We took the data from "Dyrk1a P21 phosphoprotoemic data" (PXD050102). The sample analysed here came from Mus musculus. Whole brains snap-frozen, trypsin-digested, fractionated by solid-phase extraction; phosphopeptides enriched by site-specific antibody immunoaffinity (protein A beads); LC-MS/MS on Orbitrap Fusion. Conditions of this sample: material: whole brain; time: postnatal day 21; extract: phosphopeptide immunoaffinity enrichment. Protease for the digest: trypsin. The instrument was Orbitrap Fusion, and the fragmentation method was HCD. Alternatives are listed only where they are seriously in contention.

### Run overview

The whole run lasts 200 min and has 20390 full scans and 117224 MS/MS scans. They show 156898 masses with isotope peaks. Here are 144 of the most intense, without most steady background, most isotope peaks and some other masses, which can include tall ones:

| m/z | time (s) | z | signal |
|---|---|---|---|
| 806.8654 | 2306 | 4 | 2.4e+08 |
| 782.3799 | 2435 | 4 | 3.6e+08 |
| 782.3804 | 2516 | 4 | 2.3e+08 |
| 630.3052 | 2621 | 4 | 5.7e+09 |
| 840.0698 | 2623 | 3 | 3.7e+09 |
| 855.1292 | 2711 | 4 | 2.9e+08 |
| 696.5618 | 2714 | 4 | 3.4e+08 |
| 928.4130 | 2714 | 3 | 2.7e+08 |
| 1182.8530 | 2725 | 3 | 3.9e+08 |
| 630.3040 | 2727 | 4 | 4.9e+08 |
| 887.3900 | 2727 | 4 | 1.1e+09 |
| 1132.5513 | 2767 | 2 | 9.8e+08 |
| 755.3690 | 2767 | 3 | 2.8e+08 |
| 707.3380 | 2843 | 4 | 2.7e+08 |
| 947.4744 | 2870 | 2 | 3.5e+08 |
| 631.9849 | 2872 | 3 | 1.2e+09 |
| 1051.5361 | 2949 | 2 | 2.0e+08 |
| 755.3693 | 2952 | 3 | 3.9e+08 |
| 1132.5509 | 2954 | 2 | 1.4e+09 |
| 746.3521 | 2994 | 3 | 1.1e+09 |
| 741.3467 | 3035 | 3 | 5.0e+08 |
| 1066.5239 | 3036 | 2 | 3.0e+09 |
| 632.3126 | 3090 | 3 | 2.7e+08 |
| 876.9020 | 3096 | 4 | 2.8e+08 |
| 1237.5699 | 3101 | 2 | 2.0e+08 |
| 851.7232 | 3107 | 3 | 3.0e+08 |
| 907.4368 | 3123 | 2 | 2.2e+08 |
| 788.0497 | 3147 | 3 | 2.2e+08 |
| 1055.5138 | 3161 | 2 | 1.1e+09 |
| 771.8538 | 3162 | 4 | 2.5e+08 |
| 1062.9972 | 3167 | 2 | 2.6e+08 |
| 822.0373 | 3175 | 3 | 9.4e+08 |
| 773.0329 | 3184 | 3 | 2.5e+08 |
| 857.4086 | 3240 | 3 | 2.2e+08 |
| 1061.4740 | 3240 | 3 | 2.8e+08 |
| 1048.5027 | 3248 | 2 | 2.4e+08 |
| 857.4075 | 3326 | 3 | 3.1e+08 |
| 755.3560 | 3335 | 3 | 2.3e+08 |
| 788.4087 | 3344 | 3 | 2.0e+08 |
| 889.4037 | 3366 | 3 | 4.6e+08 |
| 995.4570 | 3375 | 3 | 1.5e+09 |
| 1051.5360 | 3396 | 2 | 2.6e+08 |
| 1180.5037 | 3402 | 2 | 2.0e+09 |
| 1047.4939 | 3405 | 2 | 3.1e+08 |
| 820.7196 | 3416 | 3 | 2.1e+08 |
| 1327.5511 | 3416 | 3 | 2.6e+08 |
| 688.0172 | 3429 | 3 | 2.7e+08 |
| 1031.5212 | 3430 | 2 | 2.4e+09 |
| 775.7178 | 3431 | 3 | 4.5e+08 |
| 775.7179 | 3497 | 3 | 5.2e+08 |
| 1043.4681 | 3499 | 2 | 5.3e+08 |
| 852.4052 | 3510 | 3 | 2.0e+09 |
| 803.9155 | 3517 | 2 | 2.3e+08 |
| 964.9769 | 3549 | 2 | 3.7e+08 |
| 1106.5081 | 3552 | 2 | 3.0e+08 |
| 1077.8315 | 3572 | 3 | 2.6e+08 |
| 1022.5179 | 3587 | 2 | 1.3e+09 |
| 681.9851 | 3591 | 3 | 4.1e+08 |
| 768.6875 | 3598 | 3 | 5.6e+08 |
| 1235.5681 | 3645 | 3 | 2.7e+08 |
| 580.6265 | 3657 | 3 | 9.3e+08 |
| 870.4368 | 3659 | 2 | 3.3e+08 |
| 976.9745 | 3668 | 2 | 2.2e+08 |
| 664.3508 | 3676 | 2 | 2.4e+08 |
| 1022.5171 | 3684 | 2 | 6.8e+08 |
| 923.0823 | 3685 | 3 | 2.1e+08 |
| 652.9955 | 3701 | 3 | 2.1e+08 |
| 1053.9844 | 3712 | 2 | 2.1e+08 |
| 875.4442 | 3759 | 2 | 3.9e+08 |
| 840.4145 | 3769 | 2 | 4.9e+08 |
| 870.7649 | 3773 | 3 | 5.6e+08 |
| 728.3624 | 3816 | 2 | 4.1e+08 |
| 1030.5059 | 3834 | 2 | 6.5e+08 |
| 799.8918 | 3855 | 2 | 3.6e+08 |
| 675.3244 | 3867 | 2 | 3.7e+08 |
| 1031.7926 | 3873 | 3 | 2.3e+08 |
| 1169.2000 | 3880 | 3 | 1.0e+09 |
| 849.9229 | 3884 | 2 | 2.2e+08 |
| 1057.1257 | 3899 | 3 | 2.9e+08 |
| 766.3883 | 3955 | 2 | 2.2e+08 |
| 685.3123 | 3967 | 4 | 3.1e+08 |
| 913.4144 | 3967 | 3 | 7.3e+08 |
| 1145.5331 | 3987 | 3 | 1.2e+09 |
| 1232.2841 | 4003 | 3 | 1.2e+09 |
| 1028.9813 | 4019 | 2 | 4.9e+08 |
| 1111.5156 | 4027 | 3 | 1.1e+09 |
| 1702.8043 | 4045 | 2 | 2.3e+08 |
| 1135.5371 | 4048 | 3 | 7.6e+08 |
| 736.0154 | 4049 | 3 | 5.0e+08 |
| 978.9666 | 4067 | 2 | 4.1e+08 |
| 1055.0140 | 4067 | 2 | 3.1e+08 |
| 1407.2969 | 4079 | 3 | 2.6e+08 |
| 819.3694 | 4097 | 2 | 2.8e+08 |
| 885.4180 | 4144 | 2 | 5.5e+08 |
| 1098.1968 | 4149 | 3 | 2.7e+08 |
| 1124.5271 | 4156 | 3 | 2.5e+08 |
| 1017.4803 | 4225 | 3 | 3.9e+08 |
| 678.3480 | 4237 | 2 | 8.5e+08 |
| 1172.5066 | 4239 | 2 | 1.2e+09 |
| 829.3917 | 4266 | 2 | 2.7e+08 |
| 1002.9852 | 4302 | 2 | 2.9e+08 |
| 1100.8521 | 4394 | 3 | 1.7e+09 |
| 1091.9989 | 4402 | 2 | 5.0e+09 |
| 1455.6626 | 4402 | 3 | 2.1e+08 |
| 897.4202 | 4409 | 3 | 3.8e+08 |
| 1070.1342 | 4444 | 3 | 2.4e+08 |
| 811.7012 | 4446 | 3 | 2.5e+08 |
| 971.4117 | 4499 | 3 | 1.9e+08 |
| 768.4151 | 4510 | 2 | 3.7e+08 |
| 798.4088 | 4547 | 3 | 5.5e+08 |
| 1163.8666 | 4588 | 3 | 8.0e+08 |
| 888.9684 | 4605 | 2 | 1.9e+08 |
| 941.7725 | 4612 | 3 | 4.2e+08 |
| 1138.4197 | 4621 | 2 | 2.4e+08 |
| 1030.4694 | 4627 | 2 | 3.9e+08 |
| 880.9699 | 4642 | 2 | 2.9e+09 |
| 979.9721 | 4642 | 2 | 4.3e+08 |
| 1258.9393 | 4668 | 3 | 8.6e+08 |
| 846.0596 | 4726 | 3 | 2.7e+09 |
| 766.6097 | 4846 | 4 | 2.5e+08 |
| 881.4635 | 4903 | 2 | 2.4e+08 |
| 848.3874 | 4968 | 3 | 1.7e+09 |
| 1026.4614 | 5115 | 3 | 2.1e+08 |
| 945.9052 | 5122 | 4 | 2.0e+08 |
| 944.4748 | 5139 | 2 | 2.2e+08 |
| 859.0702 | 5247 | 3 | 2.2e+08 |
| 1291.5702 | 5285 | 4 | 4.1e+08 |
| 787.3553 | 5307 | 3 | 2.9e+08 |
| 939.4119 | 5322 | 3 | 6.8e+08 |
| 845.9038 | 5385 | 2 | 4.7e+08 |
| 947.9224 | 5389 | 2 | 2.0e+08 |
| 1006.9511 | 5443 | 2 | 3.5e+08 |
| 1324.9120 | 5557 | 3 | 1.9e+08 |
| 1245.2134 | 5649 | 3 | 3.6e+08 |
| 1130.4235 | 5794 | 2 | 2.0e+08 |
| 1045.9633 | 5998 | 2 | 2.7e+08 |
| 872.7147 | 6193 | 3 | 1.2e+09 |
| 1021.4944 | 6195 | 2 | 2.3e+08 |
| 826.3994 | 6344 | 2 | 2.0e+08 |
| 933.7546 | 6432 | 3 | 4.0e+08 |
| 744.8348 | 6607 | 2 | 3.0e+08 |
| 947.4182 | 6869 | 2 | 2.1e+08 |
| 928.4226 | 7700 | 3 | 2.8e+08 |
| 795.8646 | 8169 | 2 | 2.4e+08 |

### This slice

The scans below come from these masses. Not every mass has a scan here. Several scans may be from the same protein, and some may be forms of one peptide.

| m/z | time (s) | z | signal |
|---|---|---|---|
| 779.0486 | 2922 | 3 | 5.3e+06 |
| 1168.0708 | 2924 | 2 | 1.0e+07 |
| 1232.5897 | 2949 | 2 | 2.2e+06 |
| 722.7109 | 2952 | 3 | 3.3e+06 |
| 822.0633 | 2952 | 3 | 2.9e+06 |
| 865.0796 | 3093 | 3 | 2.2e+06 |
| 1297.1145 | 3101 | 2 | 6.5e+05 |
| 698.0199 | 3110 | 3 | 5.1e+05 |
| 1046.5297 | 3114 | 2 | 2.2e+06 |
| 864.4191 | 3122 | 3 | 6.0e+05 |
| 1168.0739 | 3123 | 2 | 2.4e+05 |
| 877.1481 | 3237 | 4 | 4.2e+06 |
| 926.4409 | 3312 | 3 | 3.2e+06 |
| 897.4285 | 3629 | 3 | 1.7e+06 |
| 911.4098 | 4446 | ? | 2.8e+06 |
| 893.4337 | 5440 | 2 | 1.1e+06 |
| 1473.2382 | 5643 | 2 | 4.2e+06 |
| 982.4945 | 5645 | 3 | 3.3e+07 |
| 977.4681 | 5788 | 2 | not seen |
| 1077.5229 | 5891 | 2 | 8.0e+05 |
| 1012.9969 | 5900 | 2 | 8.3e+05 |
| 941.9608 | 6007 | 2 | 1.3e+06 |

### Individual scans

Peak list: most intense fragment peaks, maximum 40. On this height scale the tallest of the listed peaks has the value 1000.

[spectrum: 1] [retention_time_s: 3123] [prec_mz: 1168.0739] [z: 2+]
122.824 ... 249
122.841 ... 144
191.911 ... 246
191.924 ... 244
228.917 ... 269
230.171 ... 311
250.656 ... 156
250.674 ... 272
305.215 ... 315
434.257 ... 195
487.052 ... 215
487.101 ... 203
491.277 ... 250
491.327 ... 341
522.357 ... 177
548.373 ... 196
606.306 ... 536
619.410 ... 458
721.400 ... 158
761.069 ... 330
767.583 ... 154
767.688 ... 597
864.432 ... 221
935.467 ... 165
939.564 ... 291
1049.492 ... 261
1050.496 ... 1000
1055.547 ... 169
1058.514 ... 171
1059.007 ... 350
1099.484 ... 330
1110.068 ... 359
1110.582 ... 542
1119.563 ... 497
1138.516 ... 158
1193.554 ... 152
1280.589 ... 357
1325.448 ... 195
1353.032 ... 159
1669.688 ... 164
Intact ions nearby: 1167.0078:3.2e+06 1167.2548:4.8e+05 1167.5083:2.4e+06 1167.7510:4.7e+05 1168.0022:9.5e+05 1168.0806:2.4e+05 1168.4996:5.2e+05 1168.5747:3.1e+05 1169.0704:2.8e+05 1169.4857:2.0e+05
Fragment annotation:
ion	m/z
y2 +K[TMTpro]A	522.357
y3 +P	619.410
y7	1055.547
b1 +[TMTpro]-E	434.257
b2 +G	491.277
b3 +D	606.306
b9	1138.516
b11 +AA	1280.589
tag ion	305.215
Interpretation: [TMTpro]-EGDGSATTDAAPATS[Phospho]PK[TMTpro]A (likely, 80%); [TMTpro]-EGDGSATTDAAPAT[Phospho]SPK[TMTpro]A (long shot, 10%)

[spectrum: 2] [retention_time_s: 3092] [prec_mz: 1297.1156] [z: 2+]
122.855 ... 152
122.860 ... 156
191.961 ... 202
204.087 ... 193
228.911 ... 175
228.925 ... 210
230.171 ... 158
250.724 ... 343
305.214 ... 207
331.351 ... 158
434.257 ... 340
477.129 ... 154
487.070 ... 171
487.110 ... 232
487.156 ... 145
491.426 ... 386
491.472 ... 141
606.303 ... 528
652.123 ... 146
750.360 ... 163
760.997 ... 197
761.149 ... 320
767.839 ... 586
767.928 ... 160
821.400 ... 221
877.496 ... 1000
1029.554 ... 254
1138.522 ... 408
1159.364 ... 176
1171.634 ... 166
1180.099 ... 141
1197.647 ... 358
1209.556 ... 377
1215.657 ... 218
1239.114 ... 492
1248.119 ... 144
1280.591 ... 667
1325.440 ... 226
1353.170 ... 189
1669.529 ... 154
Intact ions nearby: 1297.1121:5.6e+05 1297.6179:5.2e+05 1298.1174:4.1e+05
Fragment annotation:
ion	m/z
y5	877.496
b1 +[TMTpro]-E	434.257
b3 +GD	606.303
b5 +GS	750.360
b6 +A	821.400
b9 +TTD	1138.522
b10 +A	1209.556
b11 +A	1280.591
y9-98	1215.657
precursor-98^2+	1248.119
tag ion	305.214
Interpretation: [TMTpro]-EGDGSATTDAAPATS[Phospho]PK[TMTpro]AEE (likely, 80%); [TMTpro]-EGDGSATTDAAPAT[Phospho]SPK[TMTpro]AEE (long shot, 10%)

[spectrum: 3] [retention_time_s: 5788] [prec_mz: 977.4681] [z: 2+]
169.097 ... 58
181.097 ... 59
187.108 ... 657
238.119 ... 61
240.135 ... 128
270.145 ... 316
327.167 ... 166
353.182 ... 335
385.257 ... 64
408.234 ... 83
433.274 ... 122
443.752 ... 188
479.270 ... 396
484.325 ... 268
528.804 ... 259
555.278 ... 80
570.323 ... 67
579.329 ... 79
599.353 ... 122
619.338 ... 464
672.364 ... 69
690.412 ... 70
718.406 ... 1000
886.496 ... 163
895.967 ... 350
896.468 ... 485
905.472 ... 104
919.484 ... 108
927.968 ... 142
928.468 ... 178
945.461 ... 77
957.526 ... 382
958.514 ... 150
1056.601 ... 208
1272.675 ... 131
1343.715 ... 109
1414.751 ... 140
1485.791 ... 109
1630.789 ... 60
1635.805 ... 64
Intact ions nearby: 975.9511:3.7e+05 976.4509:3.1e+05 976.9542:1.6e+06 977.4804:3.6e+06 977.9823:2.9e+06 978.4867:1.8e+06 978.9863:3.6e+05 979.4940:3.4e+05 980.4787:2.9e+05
Fragment annotation:
ion	m/z
y2 +PA	187.108
b1 +[TMTpro]-Q	433.274
b3 +AD	619.338
b4 +V	718.406
b6 +PA	886.496
b7 +A	957.526
b8 +V	1056.601
b10 +TD	1272.675
b11 +A	1343.715
b12 +A	1414.751
b13 +A	1485.791
y2-18	169.097
y3-98	270.145
a4	690.412
int(PAA)	240.135
int(PAAVTD)	555.278
Interpretation: [TMTpro]-QADVPAAVTDAAATT[Phospho]PA (very likely, 95%)

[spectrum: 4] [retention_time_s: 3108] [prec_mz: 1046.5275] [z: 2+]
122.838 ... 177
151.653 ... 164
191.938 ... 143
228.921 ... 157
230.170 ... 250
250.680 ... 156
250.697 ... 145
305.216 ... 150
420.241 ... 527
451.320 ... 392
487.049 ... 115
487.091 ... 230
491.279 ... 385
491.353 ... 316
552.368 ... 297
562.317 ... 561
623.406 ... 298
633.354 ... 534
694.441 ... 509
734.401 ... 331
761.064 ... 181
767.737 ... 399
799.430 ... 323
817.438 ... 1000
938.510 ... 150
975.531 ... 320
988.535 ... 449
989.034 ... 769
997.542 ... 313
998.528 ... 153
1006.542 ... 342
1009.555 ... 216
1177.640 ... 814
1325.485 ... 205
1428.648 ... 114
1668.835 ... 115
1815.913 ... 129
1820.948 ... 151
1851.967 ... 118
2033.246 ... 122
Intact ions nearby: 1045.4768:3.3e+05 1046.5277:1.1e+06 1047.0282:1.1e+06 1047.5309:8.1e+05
Fragment annotation:
ion	m/z
y1 +K[TMTpro]	451.320
y2 +T	552.368
y3 +A	623.406
y4 +A	694.441
y6 +ED	938.510
y7 +A	1009.555
y9 +PA	1177.640
b1 +[TMTpro]-D	420.241
b2 +A	491.279
b3 +A	562.317
b4 +A	633.354
b5 +T	734.401
b6-98	817.438
precursor-98^2+	997.542
tag ion	305.216
Interpretation: [TMTpro]-DAAATT[Phospho]PAAEDAATK[TMTpro] (near certain, 98%)

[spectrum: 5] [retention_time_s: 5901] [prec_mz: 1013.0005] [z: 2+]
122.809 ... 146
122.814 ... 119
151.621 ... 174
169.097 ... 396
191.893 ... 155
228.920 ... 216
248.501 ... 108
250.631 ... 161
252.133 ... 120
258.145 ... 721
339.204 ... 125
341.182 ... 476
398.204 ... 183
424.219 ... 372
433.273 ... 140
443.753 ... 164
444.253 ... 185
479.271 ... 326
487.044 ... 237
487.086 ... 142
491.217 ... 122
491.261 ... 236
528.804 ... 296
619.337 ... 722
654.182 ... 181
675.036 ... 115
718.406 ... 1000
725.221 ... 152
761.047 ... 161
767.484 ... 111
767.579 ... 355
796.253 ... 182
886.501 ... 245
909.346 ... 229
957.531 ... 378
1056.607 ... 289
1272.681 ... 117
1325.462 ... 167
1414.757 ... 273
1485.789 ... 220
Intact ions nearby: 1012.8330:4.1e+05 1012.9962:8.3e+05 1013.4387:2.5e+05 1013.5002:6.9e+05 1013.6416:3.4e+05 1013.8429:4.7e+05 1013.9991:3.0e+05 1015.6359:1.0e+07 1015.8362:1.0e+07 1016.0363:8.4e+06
Against scan 3, the neutral mass is about 71.06 Da heavier. Recurring here: scan 3's b3, b4, b6, b7, b8, b10, b12 and b13.
Fragment annotation:
ion	m/z
y3 +PAA	258.145
b1 +[TMTpro]-Q	433.273
b3 +AD	619.337
b4 +V	718.406
b6 +PA	886.501
b7 +A	957.531
b8 +V	1056.607
b10 +TD	1272.681
b12 +AA	1414.757
b13 +A	1485.789
y4-98	341.182
int(PA)	169.097
int(VPAA)	339.204
Interpretation: [TMTpro]-QADVPAAVTDAAATT[Phospho]PAA (near certain, 98%)

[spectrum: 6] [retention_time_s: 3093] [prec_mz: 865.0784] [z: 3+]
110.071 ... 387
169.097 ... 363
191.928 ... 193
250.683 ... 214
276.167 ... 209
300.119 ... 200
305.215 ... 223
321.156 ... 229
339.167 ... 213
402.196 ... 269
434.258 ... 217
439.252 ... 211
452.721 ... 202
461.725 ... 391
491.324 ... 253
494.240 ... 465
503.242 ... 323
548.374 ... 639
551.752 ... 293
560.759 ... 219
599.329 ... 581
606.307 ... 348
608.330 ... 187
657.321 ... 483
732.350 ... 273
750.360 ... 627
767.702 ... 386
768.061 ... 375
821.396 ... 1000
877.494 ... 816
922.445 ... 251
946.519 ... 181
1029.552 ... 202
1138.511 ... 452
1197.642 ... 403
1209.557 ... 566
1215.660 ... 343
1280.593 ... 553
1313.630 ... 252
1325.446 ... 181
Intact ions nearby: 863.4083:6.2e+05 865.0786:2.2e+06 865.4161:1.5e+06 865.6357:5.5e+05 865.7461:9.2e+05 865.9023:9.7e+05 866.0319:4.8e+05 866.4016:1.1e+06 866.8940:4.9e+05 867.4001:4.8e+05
Fragment annotation:
ion	m/z
y5	877.494
y5^2+	439.252
y9	1313.630
y9^2+	657.321
b1 +[TMTpro]-E	434.258
b3 +GD	606.307
b5 +GS	750.360
b6 +A	821.396
b7 +T	922.445
b9 +TD	1138.511
b10 +A	1209.557
b11 +A	1280.593
y6-98	946.519
y9-98	1215.660
y9-98^2+	608.330
b5-18	732.350
int(AP)	169.097
tag ion	305.215
Interpretation: [TMTpro]-EGDGSATTDAAPATS[Phospho]PK[TMTpro]AEE (very likely, 95%)

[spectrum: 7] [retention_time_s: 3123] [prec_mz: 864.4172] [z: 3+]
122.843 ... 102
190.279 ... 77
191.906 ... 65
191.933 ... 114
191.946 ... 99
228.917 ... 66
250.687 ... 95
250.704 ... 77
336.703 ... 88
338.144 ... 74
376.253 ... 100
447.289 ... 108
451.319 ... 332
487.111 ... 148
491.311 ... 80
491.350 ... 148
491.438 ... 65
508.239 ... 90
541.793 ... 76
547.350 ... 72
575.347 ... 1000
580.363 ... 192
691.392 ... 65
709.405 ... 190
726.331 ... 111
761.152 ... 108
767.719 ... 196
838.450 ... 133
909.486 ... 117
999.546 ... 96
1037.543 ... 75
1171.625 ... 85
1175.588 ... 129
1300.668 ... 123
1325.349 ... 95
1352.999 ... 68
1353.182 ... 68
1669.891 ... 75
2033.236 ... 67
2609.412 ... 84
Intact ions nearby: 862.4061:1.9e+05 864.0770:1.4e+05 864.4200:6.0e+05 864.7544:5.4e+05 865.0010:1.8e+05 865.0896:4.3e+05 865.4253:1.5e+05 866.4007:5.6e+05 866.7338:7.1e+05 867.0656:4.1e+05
Fragment annotation:
ion	m/z
y1 +K[TMTpro]	451.319
y2 +E	580.363
y3 +E	709.405
y4 +E	838.450
y5 +A	909.486
y6 +Q	1037.543
b1 +[TMTpro]-A	376.253
b2 +A	447.289
b3 +Q	575.347
b7	999.546
b9 +TA	1171.625
b10 +E	1300.668
y3-18	691.392
a3	547.350
Interpretation: [TMTpro]-AAQPPTETAESS[Phospho]QAEEEK[TMTpro] (likely, 65%); [TMTpro]-AAQPPTETAES[Phospho]SQAEEEK[TMTpro] (long shot, 30%)

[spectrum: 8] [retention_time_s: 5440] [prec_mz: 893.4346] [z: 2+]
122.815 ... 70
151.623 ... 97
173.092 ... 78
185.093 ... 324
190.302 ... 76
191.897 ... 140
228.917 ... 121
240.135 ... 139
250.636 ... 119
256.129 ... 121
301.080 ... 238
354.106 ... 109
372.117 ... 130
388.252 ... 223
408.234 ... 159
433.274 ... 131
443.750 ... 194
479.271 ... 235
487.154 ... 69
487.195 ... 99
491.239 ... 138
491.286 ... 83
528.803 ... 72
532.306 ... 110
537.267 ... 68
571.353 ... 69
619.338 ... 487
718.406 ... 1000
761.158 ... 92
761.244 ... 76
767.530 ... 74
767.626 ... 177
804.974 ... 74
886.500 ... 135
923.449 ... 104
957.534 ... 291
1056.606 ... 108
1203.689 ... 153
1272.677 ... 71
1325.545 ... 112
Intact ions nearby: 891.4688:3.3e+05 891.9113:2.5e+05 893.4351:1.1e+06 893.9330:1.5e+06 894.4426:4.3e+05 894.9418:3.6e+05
Compared with scan 3, this peptide measures about 168.07 Da lighter. The peaks in common include scan 3's b1, b3, b4, b6, b7, b8 and b10.
Fragment annotation:
ion	m/z
y2 +TT[Phospho]	301.080
y3 +A	372.117
b1 +[TMTpro]-Q	433.274
b3 +AD	619.338
b4 +V	718.406
b6 +PA	886.500
b7 +A	957.534
b8 +V	1056.606
b10 +TD	1272.677
y3-18	354.106
int(AT)	173.092
int(PAA)	240.135
Interpretation: [TMTpro]-QADVPAAVTDAAATT[Phospho] (likely, 70%); [TMTpro]-QADVPAAVTDAAAT[Phospho]T (long shot, 25%)

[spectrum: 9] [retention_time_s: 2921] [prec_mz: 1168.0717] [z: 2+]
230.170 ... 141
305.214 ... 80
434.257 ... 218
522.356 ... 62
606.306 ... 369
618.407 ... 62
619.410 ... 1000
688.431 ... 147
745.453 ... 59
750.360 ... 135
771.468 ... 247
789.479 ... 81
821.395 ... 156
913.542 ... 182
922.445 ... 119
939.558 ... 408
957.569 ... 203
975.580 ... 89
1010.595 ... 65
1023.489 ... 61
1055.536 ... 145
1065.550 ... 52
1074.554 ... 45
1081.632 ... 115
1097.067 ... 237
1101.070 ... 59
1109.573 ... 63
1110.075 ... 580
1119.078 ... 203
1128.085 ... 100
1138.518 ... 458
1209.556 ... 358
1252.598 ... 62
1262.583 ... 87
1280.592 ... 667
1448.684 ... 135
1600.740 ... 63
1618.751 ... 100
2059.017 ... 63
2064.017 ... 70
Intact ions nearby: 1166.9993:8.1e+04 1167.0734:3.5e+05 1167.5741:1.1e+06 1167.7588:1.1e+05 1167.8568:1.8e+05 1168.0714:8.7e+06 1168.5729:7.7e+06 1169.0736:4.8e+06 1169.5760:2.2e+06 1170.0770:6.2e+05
Compared with scan 6, the neutral mass is about 258.08 Da lighter. Recurring here: scan 6's b1, b3, b5, b6, b7, b9, b10 and b11. Moved by the same mass: that scan's y5 to 619.410 (y3 here), y9 to 1055.536 (y7 here).
Fragment annotation:
ion	m/z
y2 +K[TMTpro]A	522.356
y3 +P	619.410
y7	1055.536
b1 +[TMTpro]-E	434.257
b3 +GD	606.306
b5 +GS	750.360
b6 +A	821.395
b7 +T	922.445
b8 +T	1023.489
b9 +D	1138.518
b10 +A	1209.556
b11 +A	1280.592
b13 +PA	1448.684
y4-98	688.431
y5-98	789.479
y7-98	957.569
b11-18	1262.583
b15-98	1618.751
b17-98^2+	1074.554
a11	1252.598
precursor-98^2+	1119.078
tag ion	305.214
Interpretation: [TMTpro]-EGDGSATTDAAPATS[Phospho]PK[TMTpro]A (near certain, 98%)

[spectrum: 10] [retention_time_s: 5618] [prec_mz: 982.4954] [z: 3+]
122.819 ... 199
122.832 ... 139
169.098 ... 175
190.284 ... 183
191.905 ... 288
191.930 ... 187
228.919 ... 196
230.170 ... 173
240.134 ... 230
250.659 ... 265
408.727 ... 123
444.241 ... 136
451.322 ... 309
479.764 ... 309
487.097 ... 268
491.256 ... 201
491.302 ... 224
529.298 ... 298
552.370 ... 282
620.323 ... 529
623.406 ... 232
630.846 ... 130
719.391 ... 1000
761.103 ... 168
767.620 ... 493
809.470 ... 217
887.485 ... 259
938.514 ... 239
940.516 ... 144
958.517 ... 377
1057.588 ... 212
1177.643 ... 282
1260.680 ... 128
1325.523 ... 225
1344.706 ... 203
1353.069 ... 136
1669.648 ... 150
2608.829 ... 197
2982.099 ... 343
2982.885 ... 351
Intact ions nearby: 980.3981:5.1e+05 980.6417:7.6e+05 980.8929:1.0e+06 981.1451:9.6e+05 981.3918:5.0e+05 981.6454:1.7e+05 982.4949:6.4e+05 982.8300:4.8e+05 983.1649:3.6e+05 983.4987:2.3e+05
Compared with scan 4, the neutral mass is about 853.42 Da heavier. Recurring here: that scan's y1, y2, y3, y6 and y9.
Fragment annotation:
ion	m/z
y1 +K[TMTpro]	451.322
y2 +T	552.370
y3 +A	623.406
y5 +DA	809.470
y6 +E	938.514
y9 +PAA	1177.643
b3 +[TMTpro]-Q[Deamidated]AD	620.323
b4 +V	719.391
b6 +PA	887.485
b7 +A	958.517
b8 +V	1057.588
y10-18	1260.680
y10-18^2+	630.846
b7-18	940.516
int(PA)	169.098
int(PAA)	240.134
Interpretation: [TMTpro]-Q[Deamidated]ADVPAAVT[Phospho]DAAATTPAAEDAATK[TMTpro] (very likely, 90%)

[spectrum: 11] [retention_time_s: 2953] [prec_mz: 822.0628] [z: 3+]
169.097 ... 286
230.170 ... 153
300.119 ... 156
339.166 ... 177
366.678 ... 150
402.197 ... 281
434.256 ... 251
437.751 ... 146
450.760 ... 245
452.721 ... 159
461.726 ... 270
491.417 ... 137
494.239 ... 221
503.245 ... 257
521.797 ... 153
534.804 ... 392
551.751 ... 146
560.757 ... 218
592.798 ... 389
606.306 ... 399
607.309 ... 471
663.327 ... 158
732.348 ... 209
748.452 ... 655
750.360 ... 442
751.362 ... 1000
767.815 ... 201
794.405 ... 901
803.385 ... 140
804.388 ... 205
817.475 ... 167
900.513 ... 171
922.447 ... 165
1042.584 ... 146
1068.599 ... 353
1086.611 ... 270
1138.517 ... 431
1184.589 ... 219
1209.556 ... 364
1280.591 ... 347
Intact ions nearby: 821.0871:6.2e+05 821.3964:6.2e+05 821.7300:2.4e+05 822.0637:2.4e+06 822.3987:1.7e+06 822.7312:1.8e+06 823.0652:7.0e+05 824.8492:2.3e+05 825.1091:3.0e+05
Relative to scan 9, the neutral mass is about 129.04 Da heavier. Recurring here: scan 9's b1, b3, b5, b7, b9, b10 and b11. Shifted by that mass: scan 9's y3 to 748.452 (y4 here), y7 to 1184.589 (y8 here).
Fragment annotation:
ion	m/z
y4	748.452
y8	1184.589
y8^2+	592.798
b1 +[TMTpro]-E	434.256
b3 +GD	606.306
b4 +G	663.327
b5 +S	750.360
b7 +AT	922.447
b9 +TD	1138.517
b10 +A	1209.556
b11 +A	1280.591
y5-98	817.475
y8-98	1086.611
b5-18	732.348
b6-18	803.385
Interpretation: [TMTpro]-EGDGSATTDAAPATS[Phospho]PK[TMTpro]AE (very likely, 95%)

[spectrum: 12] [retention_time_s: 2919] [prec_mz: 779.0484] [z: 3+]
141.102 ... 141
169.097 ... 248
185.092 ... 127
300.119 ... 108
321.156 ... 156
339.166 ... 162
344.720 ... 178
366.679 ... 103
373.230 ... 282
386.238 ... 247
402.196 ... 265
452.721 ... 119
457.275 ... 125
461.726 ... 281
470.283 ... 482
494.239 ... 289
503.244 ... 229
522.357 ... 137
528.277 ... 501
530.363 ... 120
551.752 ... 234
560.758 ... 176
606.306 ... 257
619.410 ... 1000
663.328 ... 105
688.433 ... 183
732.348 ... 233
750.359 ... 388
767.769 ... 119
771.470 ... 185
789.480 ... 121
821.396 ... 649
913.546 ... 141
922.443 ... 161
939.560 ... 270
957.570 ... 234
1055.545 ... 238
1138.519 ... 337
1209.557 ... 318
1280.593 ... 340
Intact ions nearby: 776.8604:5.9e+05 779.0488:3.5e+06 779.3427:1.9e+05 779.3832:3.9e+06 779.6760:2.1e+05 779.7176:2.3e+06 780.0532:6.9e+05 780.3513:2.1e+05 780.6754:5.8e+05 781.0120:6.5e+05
Same neutral mass as scan 9, at another charge and at about the same time. The peaks in common include scan 9's b6, b7, b9, b10, b11, y2, y3 and y7.
Fragment annotation:
ion	m/z
y2 +K[TMTpro]A	522.357
y3 +P	619.410
y7	1055.545
y7^2+	528.277
b3 +[TMTpro]-EGD	606.306
b4 +G	663.328
b5 +S	750.359
b6 +A	821.396
b7 +T	922.443
b9 +TD	1138.519
b10 +A	1209.557
b11 +A	1280.593
y4-98	688.433
y4-98^2+	344.720
y5-98	789.480
y7-98	957.570
b5-18	732.348
int(AP-28)	141.102
int(AP)	169.097
int(PK[TMTpro])	530.363
Interpretation: [TMTpro]-EGDGSATTDAAPATS[Phospho]PK[TMTpro]A (near certain, 98%)

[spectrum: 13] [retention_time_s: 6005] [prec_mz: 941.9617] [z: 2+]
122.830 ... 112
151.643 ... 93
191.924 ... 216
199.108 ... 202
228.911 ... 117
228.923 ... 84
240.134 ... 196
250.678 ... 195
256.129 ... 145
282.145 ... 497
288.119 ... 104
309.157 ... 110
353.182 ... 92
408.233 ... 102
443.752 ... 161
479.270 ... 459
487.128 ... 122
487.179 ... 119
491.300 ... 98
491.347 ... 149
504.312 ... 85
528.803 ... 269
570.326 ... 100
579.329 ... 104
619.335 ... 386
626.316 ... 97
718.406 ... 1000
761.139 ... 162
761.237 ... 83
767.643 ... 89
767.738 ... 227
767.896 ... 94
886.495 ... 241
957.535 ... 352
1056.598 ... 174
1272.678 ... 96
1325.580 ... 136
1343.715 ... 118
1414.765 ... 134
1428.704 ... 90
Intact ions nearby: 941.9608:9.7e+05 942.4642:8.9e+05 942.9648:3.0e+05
Compared with scan 3, this peptide measures about 71.01 Da lighter. Recurring here: scan 3's b3, b4, b6, b7, b8, b10, b11 and b12.
Fragment annotation:
ion	m/z
b2 +[TMTpro]-QA	504.312
b3 +D	619.335
b4 +V	718.406
b6 +PA	886.495
b7 +A	957.535
b8 +V	1056.598
b10 +TD	1272.678
b11 +A	1343.715
b12 +A	1414.765
y2-98	199.108
int(PAA)	240.134
int(TDA)	288.119
Interpretation: [TMTpro]-QADVPAAVTDAAATT[Phospho]P (very likely, 90%); [TMTpro]-QADVPAAVTDAAAT[Phospho]TP (long shot, 10%)

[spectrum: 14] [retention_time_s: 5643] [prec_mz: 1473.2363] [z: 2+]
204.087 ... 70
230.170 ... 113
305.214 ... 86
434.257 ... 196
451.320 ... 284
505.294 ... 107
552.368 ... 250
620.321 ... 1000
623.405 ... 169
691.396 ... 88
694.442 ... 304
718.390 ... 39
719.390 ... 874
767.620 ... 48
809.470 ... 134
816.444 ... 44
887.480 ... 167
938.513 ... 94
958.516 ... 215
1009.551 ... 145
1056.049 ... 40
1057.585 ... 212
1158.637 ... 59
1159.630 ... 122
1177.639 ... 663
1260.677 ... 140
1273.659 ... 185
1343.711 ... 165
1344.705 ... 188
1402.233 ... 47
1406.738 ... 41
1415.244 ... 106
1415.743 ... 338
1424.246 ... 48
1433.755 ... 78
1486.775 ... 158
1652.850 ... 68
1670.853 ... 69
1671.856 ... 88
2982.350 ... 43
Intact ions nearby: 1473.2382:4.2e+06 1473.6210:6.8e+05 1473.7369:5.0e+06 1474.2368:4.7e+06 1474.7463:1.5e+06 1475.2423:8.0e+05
The same neutral mass as scan 10, at another charge and at about the same time. A modification may sit on another residue here, which would move the fragments between the two sites. The peaks in common include that scan's b7, b8, y1, y2, y3, y5, y6 and y9.
Fragment annotation:
ion	m/z
y1 +K[TMTpro]	451.320
y2 +T	552.368
y3 +A	623.405
y4 +A	694.442
y5 +D	809.470
y6 +E	938.513
y7 +A	1009.551
y9 +PA	1177.639
b1 +[TMTpro]-Q[Deamidated]	434.257
b2 +A	505.294
b3 +D	620.321
b4 +V	719.390
b5 +P	816.444
b6 +A	887.480
b7 +A	958.516
b8 +V	1057.585
b9 +T	1158.637
b10 +D	1273.659
b11 +A	1344.705
b12 +A	1415.743
b13 +A	1486.775
y9-18	1159.630
y10-18	1260.677
b15-98	1670.853
a4	691.396
precursor-98^2+	1424.246
tag ion	305.214
b15-98 isotope	1671.856
Interpretation: [TMTpro]-Q[Deamidated]ADVPAAVTDAAAT[Phospho]TPAAEDAATK[TMTpro] (very likely, 90%)

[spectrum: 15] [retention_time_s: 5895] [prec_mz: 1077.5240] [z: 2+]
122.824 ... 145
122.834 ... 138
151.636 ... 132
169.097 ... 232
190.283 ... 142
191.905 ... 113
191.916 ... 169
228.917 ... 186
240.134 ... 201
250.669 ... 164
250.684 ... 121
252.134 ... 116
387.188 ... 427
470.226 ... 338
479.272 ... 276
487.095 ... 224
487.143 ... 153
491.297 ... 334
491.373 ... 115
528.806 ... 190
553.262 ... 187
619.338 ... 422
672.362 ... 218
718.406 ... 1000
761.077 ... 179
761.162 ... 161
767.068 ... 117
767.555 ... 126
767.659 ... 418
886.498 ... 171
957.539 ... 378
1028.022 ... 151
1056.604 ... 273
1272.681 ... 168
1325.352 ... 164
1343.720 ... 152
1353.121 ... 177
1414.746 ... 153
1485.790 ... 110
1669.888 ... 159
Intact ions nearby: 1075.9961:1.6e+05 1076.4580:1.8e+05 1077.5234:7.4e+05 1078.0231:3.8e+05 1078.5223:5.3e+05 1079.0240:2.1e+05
Relative to scan 5, the neutral mass is about 129.05 Da heavier. Shared peaks include scan 5's b3, b4, b6, b7, b8, b10, b12 and b13. Shifted by that mass: that scan's y3 to 387.188 (y4 here).
Fragment annotation:
ion	m/z
y4	387.188
b3 +[TMTpro]-QAD	619.338
b4 +V	718.406
b6 +PA	886.498
b7 +A	957.539
b8 +V	1056.604
b10 +TD	1272.681
b11 +A	1343.720
b12 +A	1414.746
b13 +A	1485.790
y5-98	470.226
b15-98	1669.888
int(PA)	169.097
int(PAA)	240.134
Interpretation: [TMTpro]-QADVPAAVTDAAATT[Phospho]PAAE (very likely, 90%); [TMTpro]-QADVPAAVTDAAAT[Phospho]TPAAE (long shot, 10%)

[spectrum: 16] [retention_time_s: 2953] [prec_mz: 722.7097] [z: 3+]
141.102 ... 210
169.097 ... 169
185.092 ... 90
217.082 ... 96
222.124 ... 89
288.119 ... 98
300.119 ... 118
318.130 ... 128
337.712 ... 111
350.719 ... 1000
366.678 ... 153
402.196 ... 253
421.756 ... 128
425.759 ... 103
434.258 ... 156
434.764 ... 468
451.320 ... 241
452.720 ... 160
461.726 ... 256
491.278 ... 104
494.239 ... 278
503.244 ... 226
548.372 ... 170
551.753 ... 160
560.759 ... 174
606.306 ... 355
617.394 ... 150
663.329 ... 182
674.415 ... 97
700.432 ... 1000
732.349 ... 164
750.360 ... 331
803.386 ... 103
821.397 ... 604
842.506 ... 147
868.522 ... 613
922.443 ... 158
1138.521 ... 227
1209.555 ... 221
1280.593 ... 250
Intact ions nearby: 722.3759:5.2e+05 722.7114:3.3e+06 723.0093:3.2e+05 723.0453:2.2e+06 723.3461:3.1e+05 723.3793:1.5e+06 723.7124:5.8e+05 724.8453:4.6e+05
Against scan 12, the neutral mass is about 169.02 Da lighter. The peaks in common include that scan's b3, b4, b5, b6, b7, b9, b10 and b11.
Fragment annotation:
ion	m/z
y1 +K[TMTpro]	451.320
y2 +P	548.372
y3 +S[Dehydrated]	617.394
b1 +[TMTpro]-E	434.258
b2 +G	491.278
b3 +D	606.306
b4 +G	663.329
b5 +S	750.360
b6 +A	821.397
b7 +T	922.443
b9 +TD	1138.521
b10 +A	1209.555
b11 +A	1280.593
y4-18	700.432
y4-18^2+	350.719
y6-18	868.522
y6-18^2+	434.764
b5-18	732.349
b6-18	803.386
int(AP-28)	141.102
int(AP)	169.097
int(TD)	217.082
int(TDA)	288.119
int(TTD-18)	300.119
int(TTD)	318.130
Interpretation: [TMTpro]-EGDGSATTDAAPATS[Dehydrated]PK[TMTpro] (very likely, 90%)

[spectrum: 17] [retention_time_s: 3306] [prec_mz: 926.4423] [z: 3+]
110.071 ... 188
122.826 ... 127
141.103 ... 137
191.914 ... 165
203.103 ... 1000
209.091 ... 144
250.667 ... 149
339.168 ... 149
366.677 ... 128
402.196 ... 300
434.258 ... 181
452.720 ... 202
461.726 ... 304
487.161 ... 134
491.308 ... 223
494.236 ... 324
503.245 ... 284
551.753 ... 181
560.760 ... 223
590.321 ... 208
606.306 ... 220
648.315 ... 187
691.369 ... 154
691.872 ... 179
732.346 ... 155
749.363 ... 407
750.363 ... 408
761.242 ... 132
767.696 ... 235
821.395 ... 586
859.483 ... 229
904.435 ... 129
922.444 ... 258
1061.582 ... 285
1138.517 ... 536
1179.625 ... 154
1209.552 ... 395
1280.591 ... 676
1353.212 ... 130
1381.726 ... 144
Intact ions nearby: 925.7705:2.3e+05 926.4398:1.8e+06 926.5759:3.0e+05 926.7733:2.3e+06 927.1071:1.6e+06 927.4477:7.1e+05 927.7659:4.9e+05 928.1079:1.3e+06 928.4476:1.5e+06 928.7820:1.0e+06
Relative to scan 6, this peptide measures about 184.09 Da heavier. Recurring here: scan 6's b1, b3, b5, b6, b7, b9, b10 and b11. Shifted by that mass, divided by the ion's charge: scan 6's y5 to 1061.582 (y7 here), y9^2+ to 749.363 (y11^2+ here).
Fragment annotation:
ion	m/z
y2 +PS	203.103
y7	1061.582
y11^2+	749.363
b1 +[TMTpro]-E	434.258
b3 +GD	606.306
b5 +GS	750.363
b6 +A	821.395
b7 +T	922.444
b9 +TD	1138.517
b10 +A	1209.552
b11 +A	1280.591
b5-18	732.346
b7-18	904.435
int(PK[TMTpro]AEE)	859.483
Interpretation: [TMTpro]-EGDGSATTDAAPATS[Phospho]PK[TMTpro]AEEPS (likely, 80%); [TMTpro]-EGDGSATTDAAPAT[Phospho]SPK[TMTpro]AEEPS (long shot, 10%)

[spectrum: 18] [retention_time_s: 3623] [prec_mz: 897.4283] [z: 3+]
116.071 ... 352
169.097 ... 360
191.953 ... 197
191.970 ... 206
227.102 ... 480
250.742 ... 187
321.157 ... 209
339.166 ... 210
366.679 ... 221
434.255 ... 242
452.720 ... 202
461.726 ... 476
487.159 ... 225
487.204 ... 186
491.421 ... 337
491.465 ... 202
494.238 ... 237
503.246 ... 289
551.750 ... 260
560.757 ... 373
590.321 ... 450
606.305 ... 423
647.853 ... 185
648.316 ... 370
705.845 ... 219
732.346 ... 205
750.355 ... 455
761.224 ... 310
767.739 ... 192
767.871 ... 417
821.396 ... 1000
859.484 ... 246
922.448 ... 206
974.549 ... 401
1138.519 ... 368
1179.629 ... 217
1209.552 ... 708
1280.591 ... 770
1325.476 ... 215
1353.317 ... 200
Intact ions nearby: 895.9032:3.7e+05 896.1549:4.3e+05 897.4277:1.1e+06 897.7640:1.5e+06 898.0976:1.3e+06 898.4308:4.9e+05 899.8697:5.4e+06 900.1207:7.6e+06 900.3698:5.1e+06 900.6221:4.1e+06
Against scan 6, the neutral mass is about 97.05 Da heavier. Recurring here: that scan's b1, b3, b5, b6, b7, b9, b10 and b11. Shifted by that mass, divided by the ion's charge: scan 6's y5 to 974.549 (y6 here), y9^2+ to 705.845 (y10^2+ here).
Fragment annotation:
ion	m/z
y1 +P	116.071
y6	974.549
y10^2+	705.845
b1 +[TMTpro]-E	434.255
b3 +GD	606.305
b5 +GS	750.355
b6 +A	821.396
b7 +T	922.448
b9 +TD	1138.519
b10 +A	1209.552
b11 +A	1280.591
y2-18	227.102
y5-18	859.484
y9-18^2+	648.316
y12-18^2+	767.871
b5-18	732.346
int(AP)	169.097
Interpretation: [TMTpro]-EGDGSATTDAAPATS[Phospho]PK[TMTpro]AEEP (very likely, 90%); [TMTpro]-EGDGSATTDAAPAT[Phospho]SPK[TMTpro]AEEP (long shot, 10%)

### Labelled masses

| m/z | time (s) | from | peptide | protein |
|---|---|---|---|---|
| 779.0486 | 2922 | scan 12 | [TMTpro]-EGDGSATTDAAPATS[Phospho]PK[TMTpro]A | Gap43 |
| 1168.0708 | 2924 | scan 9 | [TMTpro]-EGDGSATTDAAPATS[Phospho]PK[TMTpro]A | Gap43 |
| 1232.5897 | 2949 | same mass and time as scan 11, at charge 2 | [TMTpro]-EGDGSATTDAAPATS[Phospho]PK[TMTpro]AE | Gap43 |
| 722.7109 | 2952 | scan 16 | [TMTpro]-EGDGSATTDAAPATS[Dehydrated]PK[TMTpro] | Gap43 |
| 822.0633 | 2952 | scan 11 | [TMTpro]-EGDGSATTDAAPATS[Phospho]PK[TMTpro]AE | Gap43 |
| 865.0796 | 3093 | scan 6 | [TMTpro]-EGDGSATTDAAPATS[Phospho]PK[TMTpro]AEE | Gap43 |
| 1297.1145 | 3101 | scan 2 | [TMTpro]-EGDGSATTDAAPATS[Phospho]PK[TMTpro]AEE (site uncertain) | Gap43 |
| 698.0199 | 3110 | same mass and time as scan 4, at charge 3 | [TMTpro]-DAAATT[Phospho]PAAEDAATK[TMTpro] | Gap43 |
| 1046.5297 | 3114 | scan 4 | [TMTpro]-DAAATT[Phospho]PAAEDAATK[TMTpro] | Gap43 |
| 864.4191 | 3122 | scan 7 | [TMTpro]-AAQPPTETAESS[Phospho]QAEEEK[TMTpro] (site uncertain) | Gap43 |
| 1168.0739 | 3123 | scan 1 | [TMTpro]-EGDGSATTDAAPATS[Phospho]PK[TMTpro]A (site uncertain) | Gap43 |
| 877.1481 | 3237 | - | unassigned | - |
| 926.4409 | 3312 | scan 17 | [TMTpro]-EGDGSATTDAAPATS[Phospho]PK[TMTpro]AEEPS (site uncertain) | Gap43 |
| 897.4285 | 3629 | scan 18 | [TMTpro]-EGDGSATTDAAPATS[Phospho]PK[TMTpro]AEEP (site uncertain) | Gap43 |
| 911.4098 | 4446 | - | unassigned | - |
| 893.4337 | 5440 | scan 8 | [TMTpro]-QADVPAAVTDAAATT[Phospho] (site uncertain) | Gap43 |
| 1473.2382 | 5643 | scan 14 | [TMTpro]-Q[Deamidated]ADVPAAVTDAAAT[Phospho]TPAAEDAATK[TMTpro] | Gap43 |
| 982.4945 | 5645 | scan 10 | [TMTpro]-Q[Deamidated]ADVPAAVT[Phospho]DAAATTPAAEDAATK[TMTpro] | Gap43 |
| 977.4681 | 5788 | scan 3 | [TMTpro]-QADVPAAVTDAAATT[Phospho]PA | Gap43 |
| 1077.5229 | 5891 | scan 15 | [TMTpro]-QADVPAAVTDAAATT[Phospho]PAAE (site uncertain) | Gap43 |
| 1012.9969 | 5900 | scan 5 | [TMTpro]-QADVPAAVTDAAATT[Phospho]PAA | Gap43 |
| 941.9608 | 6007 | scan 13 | [TMTpro]-QADVPAAVTDAAATT[Phospho]P (site uncertain) | Gap43 |

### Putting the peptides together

- Scans 1, 2, 3, 4, 5, 6, 7, 8, 9, 10, 11, 12, 13, 14, 15, 16, 17 and 18: 14 peptides of Neuromodulin (Gap43, P06837). These scans cover residues 82-103 and 158-199 of its 227 residues.